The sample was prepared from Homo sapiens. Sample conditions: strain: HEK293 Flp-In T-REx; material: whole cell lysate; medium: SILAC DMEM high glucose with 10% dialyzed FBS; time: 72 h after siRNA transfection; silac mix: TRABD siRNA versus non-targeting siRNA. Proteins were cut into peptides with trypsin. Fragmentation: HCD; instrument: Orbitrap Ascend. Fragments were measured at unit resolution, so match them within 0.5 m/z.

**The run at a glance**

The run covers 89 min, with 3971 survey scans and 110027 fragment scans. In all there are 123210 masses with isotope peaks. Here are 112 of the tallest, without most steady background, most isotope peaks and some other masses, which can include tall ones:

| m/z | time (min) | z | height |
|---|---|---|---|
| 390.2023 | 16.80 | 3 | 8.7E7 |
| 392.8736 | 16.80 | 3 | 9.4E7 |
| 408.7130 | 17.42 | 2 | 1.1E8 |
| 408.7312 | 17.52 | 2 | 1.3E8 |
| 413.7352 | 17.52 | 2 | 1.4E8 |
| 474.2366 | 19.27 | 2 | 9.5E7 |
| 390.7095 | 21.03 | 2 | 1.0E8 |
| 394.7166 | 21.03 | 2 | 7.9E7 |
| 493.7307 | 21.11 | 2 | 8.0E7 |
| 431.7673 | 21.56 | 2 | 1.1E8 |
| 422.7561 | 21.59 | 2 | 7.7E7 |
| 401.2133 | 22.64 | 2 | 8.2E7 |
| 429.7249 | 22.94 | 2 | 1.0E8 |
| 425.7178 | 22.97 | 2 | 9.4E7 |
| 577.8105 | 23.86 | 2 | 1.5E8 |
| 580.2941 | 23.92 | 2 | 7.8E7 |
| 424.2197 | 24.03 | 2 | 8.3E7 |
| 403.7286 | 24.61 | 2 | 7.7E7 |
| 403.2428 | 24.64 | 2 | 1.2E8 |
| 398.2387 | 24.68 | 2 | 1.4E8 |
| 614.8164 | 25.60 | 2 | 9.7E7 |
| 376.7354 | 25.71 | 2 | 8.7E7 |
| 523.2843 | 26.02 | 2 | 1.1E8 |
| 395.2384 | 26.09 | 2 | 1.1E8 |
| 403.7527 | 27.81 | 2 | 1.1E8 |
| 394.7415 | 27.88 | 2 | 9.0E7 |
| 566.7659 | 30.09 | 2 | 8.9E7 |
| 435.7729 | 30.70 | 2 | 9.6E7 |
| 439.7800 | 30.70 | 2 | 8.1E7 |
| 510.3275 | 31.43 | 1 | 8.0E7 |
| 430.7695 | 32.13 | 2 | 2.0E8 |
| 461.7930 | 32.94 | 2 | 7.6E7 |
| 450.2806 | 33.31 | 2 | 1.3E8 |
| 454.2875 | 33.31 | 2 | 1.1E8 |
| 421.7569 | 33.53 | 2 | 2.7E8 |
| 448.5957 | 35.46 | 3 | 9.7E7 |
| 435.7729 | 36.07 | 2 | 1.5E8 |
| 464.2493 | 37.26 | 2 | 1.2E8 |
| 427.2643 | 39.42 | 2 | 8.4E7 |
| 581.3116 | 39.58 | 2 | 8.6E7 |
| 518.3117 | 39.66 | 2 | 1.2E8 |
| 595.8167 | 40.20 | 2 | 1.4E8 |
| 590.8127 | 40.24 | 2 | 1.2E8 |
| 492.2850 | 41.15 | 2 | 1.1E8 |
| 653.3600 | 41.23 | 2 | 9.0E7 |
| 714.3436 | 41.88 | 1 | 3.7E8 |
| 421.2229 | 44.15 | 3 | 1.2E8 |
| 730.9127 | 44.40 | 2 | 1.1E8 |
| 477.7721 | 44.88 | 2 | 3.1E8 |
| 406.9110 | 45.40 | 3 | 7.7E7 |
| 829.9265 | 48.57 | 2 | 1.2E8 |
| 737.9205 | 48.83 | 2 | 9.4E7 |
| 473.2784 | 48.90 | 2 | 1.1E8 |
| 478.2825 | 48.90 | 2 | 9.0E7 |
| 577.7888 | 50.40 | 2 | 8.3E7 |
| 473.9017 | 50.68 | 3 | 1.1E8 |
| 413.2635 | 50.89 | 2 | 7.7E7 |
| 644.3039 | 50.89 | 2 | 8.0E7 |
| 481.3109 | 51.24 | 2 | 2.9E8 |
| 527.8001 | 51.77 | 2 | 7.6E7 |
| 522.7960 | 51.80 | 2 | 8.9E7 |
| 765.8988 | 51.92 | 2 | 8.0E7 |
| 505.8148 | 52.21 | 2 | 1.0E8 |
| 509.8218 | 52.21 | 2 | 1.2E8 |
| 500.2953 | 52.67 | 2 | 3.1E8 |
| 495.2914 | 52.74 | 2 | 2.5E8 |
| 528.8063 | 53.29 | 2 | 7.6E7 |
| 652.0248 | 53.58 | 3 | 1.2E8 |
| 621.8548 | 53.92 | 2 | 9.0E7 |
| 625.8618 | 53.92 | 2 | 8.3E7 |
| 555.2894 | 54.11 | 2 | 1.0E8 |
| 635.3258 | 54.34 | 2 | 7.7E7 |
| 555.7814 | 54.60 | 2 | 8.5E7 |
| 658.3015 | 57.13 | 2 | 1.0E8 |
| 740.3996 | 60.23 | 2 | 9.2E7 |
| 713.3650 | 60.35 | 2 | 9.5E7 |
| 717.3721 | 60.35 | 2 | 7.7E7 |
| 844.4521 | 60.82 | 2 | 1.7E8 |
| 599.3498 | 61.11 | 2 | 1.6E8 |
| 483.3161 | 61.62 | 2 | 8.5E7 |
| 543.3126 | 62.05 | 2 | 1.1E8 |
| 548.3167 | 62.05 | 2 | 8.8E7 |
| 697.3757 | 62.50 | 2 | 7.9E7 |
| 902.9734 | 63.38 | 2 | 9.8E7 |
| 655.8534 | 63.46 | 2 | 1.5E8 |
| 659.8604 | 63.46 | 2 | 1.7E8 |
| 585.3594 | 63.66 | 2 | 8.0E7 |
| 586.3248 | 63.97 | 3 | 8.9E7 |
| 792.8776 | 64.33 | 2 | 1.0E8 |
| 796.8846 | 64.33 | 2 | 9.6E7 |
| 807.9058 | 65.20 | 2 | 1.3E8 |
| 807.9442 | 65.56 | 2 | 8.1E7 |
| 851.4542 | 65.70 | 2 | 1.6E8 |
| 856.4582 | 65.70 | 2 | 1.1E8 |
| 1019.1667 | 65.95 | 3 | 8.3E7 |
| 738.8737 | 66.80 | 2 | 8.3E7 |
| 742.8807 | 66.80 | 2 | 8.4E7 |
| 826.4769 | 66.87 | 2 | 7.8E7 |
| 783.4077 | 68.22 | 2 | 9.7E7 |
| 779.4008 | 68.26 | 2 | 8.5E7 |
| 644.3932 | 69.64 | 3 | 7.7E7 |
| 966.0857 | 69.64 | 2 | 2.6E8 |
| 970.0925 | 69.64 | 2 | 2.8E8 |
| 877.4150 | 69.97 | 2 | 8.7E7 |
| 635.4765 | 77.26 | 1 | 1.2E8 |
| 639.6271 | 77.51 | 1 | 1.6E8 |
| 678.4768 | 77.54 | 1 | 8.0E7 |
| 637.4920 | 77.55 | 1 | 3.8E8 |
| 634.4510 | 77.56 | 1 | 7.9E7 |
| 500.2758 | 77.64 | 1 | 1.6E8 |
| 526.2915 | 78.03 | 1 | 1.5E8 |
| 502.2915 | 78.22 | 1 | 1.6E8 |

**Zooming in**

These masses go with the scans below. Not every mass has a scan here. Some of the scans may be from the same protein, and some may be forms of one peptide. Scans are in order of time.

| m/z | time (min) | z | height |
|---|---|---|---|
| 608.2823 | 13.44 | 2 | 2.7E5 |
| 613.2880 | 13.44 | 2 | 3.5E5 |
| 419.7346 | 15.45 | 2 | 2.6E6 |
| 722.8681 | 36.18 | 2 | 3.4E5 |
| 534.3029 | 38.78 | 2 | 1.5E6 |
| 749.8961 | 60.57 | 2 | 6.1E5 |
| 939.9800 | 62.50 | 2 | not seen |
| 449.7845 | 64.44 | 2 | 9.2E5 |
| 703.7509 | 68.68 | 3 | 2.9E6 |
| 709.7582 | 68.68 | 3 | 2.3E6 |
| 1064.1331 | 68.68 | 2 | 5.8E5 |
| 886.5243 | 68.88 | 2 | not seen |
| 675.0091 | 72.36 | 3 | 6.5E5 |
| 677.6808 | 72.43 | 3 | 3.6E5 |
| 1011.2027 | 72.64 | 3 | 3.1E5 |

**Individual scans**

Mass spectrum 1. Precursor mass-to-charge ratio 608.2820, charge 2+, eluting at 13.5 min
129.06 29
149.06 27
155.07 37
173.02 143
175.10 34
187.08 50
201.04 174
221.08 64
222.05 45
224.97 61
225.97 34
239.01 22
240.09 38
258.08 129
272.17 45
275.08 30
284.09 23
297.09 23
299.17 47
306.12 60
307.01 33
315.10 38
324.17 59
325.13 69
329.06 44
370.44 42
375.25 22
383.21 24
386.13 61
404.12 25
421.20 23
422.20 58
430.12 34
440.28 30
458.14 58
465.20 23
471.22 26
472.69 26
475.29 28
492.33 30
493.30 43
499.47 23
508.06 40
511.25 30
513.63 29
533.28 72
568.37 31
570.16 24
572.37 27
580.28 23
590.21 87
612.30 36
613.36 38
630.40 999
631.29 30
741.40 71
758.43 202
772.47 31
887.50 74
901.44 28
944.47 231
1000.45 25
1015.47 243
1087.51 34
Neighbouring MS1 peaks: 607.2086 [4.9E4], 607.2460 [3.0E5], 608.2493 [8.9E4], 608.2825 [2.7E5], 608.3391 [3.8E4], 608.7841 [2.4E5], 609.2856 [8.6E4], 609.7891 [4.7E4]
Candidate: AEAGEQPGTAER
Confidence: near certain, 99%
Next best: n/a
Annotation: 175.10 [y1], 375.25 [y3], 533.28 [y5], 630.40 [y6], 758.43 [y7], 887.50 [y8], 944.47 [y9], 1015.47 [y10], 201.04 [b2], 272.17 [b3], 329.06 [b4], 458.14 [b5], 612.30 [y6-H2O], 613.36 [y6-NH3], 741.40 [y7-NH3], 440.28 [b5-H2O], 173.02 [a2], 430.12 [a5], 631.29 [y6 isotope]

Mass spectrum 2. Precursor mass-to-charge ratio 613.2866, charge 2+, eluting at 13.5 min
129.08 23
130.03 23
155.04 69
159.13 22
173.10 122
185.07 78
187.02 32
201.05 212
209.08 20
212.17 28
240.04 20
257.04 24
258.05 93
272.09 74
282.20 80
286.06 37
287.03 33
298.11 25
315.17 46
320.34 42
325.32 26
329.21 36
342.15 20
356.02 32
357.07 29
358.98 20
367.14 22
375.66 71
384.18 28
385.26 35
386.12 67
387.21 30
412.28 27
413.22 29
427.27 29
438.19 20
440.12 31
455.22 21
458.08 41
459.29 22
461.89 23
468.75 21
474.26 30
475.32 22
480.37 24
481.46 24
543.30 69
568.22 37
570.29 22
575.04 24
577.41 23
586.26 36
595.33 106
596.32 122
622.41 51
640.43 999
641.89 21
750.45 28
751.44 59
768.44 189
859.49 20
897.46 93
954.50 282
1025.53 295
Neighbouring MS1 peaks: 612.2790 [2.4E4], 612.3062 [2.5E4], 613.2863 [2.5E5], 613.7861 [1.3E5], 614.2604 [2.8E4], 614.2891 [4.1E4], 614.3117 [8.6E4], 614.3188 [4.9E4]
Compared with scan 1, this peptide measures about 10.01 Da heavier. The peaks in common include that scan's b2, b3 and b4. Shifted by that mass: scan 1's y1 to 185.07, y3 to 385.26, y5 to 543.30, y6 to 640.43, y7 to 768.44.
Candidate: AEAGEQPGTAER(+10.01)
Confidence: near certain, 99%
Next best: n/a
Annotation: 185.07 [y1], 385.26 [y3], 543.30 [y5], 640.43 [y6], 768.44 [y7], 897.46 [y8], 954.50 [y9], 1025.53 [y10], 201.05 [b2], 272.09 [b3], 329.21 [b4], 586.26 [b6], 367.14 [y3-H2O], 622.41 [y6-H2O], 750.45 [y7-H2O], 751.44 [y7-NH3], 440.12 [b5-H2O], 568.22 [b6-H2O], 173.10 [a2]

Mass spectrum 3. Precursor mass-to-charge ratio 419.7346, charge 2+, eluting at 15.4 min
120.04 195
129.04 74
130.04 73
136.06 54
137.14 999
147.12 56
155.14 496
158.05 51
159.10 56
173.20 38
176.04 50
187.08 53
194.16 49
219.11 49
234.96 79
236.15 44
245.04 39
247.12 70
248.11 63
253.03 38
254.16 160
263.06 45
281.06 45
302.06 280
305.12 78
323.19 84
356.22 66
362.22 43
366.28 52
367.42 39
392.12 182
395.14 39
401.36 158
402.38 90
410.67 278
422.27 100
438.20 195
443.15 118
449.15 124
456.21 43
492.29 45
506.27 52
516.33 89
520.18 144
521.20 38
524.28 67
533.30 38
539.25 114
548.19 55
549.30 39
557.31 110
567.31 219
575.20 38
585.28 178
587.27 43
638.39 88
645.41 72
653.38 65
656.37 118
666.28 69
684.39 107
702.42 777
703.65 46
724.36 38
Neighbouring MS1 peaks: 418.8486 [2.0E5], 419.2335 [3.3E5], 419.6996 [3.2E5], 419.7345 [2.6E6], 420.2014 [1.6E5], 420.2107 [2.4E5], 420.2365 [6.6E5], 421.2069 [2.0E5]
Candidate: K(+8.01)GEDFVK(+8.01)
Confidence: near certain, 99%
Next best: n/a
Annotation: 155.14 [y1], 254.16 [y2], 401.36 [y3], 516.33 [y4], 645.41 [y5], 702.42 [y6], 194.16 [b2], 323.19 [b3], 438.20 [b4], 585.28 [b5], 684.39 [b6], 137.14 [y1-H2O], 176.04 [b2-H2O], 305.12 [b3-H2O], 567.31 [b5-H2O], 666.28 [b6-H2O], 557.31 [a5], 656.37 [a6], 410.67 [p-H2O^2], 120.04 [imm(F)]

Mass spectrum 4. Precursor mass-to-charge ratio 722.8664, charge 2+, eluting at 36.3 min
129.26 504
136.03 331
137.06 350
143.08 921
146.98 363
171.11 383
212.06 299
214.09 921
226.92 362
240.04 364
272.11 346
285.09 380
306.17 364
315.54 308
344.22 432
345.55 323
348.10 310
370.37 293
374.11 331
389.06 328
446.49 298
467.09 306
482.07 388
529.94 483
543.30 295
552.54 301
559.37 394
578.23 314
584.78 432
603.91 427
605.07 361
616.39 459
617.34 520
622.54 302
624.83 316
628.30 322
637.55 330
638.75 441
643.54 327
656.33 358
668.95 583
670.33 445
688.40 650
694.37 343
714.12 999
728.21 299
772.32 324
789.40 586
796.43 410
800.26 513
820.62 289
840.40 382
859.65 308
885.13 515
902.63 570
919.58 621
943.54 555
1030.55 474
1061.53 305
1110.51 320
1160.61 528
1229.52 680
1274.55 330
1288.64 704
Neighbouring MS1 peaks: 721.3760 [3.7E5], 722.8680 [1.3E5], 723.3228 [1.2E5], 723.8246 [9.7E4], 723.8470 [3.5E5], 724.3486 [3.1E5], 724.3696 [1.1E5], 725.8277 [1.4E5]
Candidate: (+57.02)-VGAEELTADQNLK
Confidence: likely, 80%
Next best: n/a
Annotation: 146.98 [y1], 374.11 [y3], 617.34 [y5], 688.40 [y6], 789.40 [y7], 902.63 [y8], 1160.61 [y10], 616.39 [y11^2], 1288.64 [y12], 214.09 [b2], 285.09 [b3], 543.30 [b5], 656.33 [b6], 943.54 [b9], 714.12 [p-H2O^2]

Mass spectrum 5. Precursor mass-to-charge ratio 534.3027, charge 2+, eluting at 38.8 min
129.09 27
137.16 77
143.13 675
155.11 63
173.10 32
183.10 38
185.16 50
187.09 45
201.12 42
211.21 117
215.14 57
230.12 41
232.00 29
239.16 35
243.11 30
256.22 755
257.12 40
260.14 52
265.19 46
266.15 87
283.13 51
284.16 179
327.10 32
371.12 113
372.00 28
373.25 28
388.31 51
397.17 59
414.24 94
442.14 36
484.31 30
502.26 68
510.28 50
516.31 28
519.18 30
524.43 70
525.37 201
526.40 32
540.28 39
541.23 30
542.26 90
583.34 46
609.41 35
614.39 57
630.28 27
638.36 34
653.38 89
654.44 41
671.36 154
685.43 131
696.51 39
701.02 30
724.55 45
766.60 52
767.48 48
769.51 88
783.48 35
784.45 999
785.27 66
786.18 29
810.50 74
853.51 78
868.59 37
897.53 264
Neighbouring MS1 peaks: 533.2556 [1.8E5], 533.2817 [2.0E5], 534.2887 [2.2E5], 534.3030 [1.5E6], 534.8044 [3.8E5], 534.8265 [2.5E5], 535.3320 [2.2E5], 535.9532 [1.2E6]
Candidate: QAVC(+57.02)VLIEK(+8.01)
Confidence: near certain, 99%
Next best: n/a
Annotation: 155.11 [y1], 284.16 [y2], 397.17 [y3], 510.28 [y4], 609.41 [y5], 769.51 [y6], 868.59 [y7], 671.36 [b6], 784.45 [b7], 137.16 [y1-H2O], 266.15 [y2-H2O], 183.10 [b2-NH3], 442.14 [b4-NH3], 540.28 [b5-H2O], 653.38 [b6-H2O], 525.37 [p-H2O^2], 785.27 [b7 isotope]

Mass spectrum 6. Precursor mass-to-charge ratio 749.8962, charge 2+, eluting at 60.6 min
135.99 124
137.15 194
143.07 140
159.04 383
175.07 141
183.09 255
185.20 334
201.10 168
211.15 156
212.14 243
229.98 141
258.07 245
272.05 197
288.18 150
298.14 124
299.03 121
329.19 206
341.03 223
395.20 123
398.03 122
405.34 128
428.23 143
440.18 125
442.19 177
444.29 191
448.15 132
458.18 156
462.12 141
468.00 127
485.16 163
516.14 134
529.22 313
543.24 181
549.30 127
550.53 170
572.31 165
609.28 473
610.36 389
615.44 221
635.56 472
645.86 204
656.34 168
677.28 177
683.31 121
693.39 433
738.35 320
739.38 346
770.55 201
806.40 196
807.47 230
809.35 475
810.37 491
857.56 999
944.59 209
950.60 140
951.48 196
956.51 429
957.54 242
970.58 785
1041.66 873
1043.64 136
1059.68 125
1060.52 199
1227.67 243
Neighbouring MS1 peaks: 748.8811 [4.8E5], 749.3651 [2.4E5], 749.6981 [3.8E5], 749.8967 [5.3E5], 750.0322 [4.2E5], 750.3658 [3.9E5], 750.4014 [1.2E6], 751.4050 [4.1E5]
Candidate: EAAWAISNLTISGR(+10.01)
Confidence: near certain, 99%
Next best: n/a
Annotation: 185.20 [y1], 329.19 [y3], 442.19 [y4], 543.24 [y5], 656.34 [y6], 770.55 [y7], 857.56 [y8], 970.58 [y9], 1041.66 [y10], 1227.67 [y11], 201.10 [b2], 272.05 [b3], 458.18 [b4], 529.22 [b5], 956.51 [b9], 183.09 [b2-H2O], 440.18 [b4-H2O], 159.04 [imm(W)], 957.54 [b9 isotope]

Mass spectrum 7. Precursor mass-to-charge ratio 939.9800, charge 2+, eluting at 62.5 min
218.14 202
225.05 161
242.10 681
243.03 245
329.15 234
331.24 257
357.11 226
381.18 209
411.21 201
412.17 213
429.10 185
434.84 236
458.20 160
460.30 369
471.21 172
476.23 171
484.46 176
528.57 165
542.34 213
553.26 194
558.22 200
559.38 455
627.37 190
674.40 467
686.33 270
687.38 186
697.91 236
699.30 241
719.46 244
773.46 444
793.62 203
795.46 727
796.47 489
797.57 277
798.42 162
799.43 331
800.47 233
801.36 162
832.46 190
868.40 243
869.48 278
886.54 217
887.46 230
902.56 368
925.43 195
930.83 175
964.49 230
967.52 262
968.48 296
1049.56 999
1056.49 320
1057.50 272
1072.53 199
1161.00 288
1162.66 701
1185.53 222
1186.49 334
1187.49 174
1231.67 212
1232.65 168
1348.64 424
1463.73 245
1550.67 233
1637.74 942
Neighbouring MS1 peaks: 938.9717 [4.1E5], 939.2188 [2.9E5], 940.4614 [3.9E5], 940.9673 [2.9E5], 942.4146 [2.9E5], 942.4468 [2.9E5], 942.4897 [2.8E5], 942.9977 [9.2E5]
Candidate: not identified

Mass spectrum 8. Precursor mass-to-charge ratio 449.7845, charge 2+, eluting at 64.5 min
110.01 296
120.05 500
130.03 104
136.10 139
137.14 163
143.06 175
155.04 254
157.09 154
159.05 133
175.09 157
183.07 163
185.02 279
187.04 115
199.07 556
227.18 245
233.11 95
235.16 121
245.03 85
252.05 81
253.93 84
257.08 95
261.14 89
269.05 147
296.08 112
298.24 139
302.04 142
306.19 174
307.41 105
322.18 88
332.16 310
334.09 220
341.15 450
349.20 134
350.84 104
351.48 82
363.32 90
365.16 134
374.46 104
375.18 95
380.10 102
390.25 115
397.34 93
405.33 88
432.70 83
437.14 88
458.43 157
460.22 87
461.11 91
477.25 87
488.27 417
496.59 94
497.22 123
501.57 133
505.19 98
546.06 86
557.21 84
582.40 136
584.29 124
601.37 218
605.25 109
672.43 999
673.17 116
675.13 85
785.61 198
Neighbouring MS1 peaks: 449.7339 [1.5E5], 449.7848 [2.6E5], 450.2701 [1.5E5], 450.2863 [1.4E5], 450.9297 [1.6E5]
Candidate: LIALFWK(+8.01)
Confidence: very likely, 90%
Next best: LLAIFWK(+8.01) (long shot, 5%)
Annotation, taking the likeliest candidate: 155.04 [y1], 341.15 [y2], 488.27 [y3], 601.37 [y4], 672.43 [y5], 785.61 [y6], 227.18 [b2], 298.24 [b3], 137.14 [y1-H2O], 584.29 [y4-NH3], 199.07 [a2], 120.05 [imm(F)], 159.05 [imm(W)]

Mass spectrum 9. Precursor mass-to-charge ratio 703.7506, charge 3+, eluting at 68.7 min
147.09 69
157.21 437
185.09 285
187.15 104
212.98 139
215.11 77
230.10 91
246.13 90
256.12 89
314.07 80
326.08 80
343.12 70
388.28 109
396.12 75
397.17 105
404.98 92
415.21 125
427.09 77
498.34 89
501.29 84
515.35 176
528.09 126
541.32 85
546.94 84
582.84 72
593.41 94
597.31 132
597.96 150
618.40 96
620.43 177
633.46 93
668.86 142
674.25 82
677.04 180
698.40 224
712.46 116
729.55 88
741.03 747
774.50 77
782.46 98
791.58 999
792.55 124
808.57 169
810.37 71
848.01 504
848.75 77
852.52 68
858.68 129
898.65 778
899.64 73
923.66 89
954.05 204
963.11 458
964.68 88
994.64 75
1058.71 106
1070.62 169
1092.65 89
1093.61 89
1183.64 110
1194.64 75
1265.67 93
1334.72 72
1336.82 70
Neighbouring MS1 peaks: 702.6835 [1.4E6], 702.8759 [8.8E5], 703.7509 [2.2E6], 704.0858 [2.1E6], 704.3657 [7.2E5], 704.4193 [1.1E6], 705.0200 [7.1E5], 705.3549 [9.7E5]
Candidate: ALETLTGALFQRPPLIAAVK
Confidence: near certain, 99%
Next best: n/a
Annotation: 147.09 [y1], 246.13 [y2], 388.28 [y4], 501.29 [y5], 808.57 [y8], 404.98 [y8^2], 964.68 [y9], 1092.65 [y10], 546.94 [y10^2], 620.43 [y11^2], 677.04 [y12^2], 712.46 [y13^2], 741.03 [y14^2], 791.58 [y15^2], 528.09 [y15^3], 848.01 [y16^2], 898.65 [y17^2], 963.11 [y18^2], 185.09 [b2], 314.07 [b3], 415.21 [b4], 597.31 [y6-NH3], 782.46 [y15-H2O^2], 954.05 [y18-H2O^2], 397.17 [b4-H2O], 923.66 [b18-H2O^2], 157.21 [a2]

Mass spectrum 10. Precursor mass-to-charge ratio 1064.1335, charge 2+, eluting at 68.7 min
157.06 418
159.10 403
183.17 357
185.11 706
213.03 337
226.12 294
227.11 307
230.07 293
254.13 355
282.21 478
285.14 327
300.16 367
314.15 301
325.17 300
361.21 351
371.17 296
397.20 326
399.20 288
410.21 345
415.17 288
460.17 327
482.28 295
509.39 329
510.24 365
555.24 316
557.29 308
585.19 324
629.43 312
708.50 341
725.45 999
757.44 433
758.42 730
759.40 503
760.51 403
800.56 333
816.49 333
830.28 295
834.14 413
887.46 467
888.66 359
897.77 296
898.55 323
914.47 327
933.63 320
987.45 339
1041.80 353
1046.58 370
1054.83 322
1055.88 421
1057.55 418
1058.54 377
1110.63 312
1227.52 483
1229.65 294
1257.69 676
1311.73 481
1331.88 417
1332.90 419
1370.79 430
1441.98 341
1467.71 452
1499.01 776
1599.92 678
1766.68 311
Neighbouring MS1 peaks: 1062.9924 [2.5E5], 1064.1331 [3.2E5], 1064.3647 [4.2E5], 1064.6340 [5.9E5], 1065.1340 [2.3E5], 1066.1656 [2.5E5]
Compared with scan 9, the neutral mass is about 18.02 Da heavier. Recurring here: that scan's b2, b3 and b4. Shifted by that mass, divided by the ion's charge: that scan's y10 to 1110.63, y15^2 to 800.56.
Candidate: ALETLTGALFQR(+10.01)PPLIAAVK(+8.01)
Confidence: near certain, 99%
Next best: n/a
Annotation: 254.13 [y2], 325.17 [y3], 509.39 [y5], 816.49 [y8], 1110.63 [y10], 1257.69 [y11], 1370.79 [y12], 1441.98 [y13], 1499.01 [y14], 1599.92 [y15], 800.56 [y15^2], 185.11 [b2], 314.15 [b3], 415.17 [b4], 757.44 [b8], 1311.73 [b12], 397.20 [b4-H2O], 510.24 [b5-H2O], 157.06 [a2], 629.43 [b6 or y11^2], 1054.83 [p-H2O^2]

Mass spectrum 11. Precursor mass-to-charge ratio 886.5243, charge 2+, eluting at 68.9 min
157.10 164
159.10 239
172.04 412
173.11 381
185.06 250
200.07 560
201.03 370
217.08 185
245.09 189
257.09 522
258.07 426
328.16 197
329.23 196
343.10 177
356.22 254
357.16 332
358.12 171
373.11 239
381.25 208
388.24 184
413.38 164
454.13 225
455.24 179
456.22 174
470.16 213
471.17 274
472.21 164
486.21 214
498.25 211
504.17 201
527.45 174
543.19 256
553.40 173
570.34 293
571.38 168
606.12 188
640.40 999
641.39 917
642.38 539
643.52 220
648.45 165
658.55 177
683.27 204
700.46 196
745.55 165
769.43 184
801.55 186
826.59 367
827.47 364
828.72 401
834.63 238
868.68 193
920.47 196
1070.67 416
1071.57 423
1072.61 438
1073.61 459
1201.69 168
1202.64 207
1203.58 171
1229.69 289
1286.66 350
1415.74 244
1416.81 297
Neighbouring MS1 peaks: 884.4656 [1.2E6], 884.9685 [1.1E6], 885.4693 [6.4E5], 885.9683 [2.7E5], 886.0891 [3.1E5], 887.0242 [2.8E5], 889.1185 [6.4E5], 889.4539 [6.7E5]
Candidate: SLVWGPGLQAAVVLPVR(+10.01)
Confidence: toss-up, 45%
Next best: n/a
Annotation: 185.06 [y1], 381.25 [y3], 1229.69 [y12], 1286.66 [y13], 486.21 [b4], 543.19 [b5], 640.40 [b6], 920.47 [b9-H2O], 159.10 [imm(W)]

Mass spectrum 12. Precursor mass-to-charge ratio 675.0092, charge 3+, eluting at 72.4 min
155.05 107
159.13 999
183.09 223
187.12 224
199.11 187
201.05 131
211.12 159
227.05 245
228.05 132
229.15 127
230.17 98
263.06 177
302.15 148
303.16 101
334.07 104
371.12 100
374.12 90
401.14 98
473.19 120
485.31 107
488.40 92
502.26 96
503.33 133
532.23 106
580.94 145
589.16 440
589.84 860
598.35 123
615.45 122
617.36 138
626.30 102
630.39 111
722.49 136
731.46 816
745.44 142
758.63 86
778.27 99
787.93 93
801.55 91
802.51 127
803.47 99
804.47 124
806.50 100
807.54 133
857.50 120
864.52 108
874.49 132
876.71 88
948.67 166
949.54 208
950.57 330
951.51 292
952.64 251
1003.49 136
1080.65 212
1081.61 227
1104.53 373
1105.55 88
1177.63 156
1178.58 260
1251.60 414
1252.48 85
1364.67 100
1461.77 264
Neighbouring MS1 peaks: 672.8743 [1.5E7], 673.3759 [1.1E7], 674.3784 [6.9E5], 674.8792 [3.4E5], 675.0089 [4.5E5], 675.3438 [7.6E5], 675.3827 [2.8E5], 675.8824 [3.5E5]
Candidate: SVFDIPIFTEEFLNHSK
Confidence: near certain, 99%
Next best: n/a
Annotation: 371.12 [y3], 485.31 [y4], 598.35 [y5], 745.44 [y6], 874.49 [y7], 1003.49 [y8], 1104.53 [y9], 1251.60 [y10], 626.30 [y10^2], 1364.67 [y11], 1461.77 [y12], 731.46 [y12^2], 787.93 [y13^2], 187.12 [b2], 334.07 [b3], 617.36 [y10-H2O^2], 722.49 [y12-H2O^2], 159.13 [a2], 1105.55 [y9 isotope], 1252.48 [y10 isotope]

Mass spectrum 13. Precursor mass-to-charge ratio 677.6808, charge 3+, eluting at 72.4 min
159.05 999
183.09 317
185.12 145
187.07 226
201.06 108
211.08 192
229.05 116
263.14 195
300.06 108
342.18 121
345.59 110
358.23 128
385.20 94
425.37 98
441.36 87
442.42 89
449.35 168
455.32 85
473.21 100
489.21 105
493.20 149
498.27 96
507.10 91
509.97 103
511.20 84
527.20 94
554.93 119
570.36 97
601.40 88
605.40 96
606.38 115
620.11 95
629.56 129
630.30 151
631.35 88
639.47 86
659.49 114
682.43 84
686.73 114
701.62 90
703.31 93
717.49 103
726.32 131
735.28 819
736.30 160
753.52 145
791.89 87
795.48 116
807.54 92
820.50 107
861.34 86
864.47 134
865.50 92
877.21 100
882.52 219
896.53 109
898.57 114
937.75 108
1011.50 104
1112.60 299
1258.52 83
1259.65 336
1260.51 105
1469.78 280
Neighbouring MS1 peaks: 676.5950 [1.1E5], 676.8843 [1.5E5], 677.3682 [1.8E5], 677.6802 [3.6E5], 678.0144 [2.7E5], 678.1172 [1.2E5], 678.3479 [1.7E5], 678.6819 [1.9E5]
Against scan 12, the neutral mass is about 8.01 Da heavier. The peaks in common include scan 12's b2. Moved by the same mass: scan 12's y4 to 493.20, y5 to 606.38, y6 to 753.52, y7 to 882.52, y8 to 1011.50.
Candidate: SVFDIPIFTEEFLNHSK(+8.01)
Confidence: near certain, 99%
Next best: n/a
Annotation: 493.20 [y4], 606.38 [y5], 753.52 [y6], 882.52 [y7], 1011.50 [y8], 1112.60 [y9], 1259.65 [y10], 630.30 [y10^2], 1469.78 [y12], 735.28 [y12^2], 791.89 [y13^2], 187.07 [b2], 449.35 [b4], 659.49 [b6], 864.47 [y7-H2O], 159.05 [a2], 1260.51 [y10 isotope]

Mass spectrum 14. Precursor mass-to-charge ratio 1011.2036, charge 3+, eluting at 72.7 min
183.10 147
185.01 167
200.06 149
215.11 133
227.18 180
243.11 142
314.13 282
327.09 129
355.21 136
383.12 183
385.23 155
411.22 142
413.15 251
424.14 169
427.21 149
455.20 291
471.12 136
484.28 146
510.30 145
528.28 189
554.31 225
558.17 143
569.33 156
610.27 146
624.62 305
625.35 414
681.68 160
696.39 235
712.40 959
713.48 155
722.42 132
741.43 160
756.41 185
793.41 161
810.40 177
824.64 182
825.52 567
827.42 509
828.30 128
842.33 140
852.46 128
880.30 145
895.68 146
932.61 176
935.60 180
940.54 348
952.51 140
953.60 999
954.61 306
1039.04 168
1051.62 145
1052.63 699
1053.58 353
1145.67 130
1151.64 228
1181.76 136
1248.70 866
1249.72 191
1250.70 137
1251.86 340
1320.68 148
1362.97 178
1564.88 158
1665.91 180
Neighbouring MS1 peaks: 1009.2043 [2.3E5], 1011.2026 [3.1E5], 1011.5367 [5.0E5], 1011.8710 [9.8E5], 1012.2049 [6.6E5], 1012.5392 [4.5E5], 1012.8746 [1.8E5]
Candidate: AQNVTLEAILQNATSDNPVVQLSAVQAAR(+10.01)
Confidence: near certain, 99%
Next best: n/a
Annotation: 185.01 [y1], 327.09 [y3], 455.20 [y4], 554.31 [y5], 625.35 [y6], 712.40 [y7], 825.52 [y8], 953.60 [y9], 1052.63 [y10], 1151.64 [y11], 1248.70 [y12], 1564.88 [y15], 1665.91 [y16], 200.06 [b2], 314.13 [b3], 413.15 [b4], 756.41 [b7], 827.42 [b8], 940.54 [b9], 1181.76 [b11], 935.60 [y9-H2O], 824.64 [y16-H2O^2], 183.10 [b2-NH3], 610.27 [b6-NH3], 810.40 [b8-NH3], 385.23 [a4], 713.48 [y7 isotope], 828.30 [b8 isotope], 954.61 [y9 isotope], 1249.72 [y12 isotope]

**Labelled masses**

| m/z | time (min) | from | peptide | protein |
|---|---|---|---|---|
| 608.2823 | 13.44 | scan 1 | AEAGEQPGTAER | RRP1 |
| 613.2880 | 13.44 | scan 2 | AEAGEQPGTAER(+10.01) | RRP1 |
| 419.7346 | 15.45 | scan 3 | K(+8.01)GEDFVK(+8.01) | MDH2 |
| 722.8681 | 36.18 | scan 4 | (+57.02)-VGAEELTADQNLK (uncertain) | RRP1, if the peptide is right |
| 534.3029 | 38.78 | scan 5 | QAVC(+57.02)VLIEK(+8.01) | TBCD |
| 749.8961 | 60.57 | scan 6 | EAAWAISNLTISGR(+10.01) | KPNA3 (or a close relative) |
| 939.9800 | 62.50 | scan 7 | unknown | - |
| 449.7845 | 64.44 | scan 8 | LIALFWK(+8.01) | POLR1A (or a close relative) |
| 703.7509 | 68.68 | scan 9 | ALETLTGALFQRPPLIAAVK | DKC1 |
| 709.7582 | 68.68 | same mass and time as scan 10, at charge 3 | ALETLTGALFQR(+10.01)PPLIAAVK(+8.01) | DKC1 |
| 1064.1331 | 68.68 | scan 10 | ALETLTGALFQR(+10.01)PPLIAAVK(+8.01) | DKC1 |
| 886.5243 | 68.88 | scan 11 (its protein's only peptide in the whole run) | SLVWGPGLQAAVVLPVR(+10.01) (only a guess) | POGLUT3, if the peptide is right (rests on one peptide) |
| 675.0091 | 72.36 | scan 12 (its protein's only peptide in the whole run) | SVFDIPIFTEEFLNHSK | HMG20A (rests on one peptide) |
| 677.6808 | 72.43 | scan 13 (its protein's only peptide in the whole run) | SVFDIPIFTEEFLNHSK(+8.01) | HMG20A (rests on one peptide) |
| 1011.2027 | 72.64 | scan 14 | AQNVTLEAILQNATSDNPVVQLSAVQAAR(+10.01) | KPNA3 |

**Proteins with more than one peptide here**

- Scans 6 and 14: 2 peptides of Importin subunit alpha-4 (KPNA3, O00505). These scans cover residues 68-96 and 387-400 of its 521 residues. 1 of the peptides could also come from a close relative.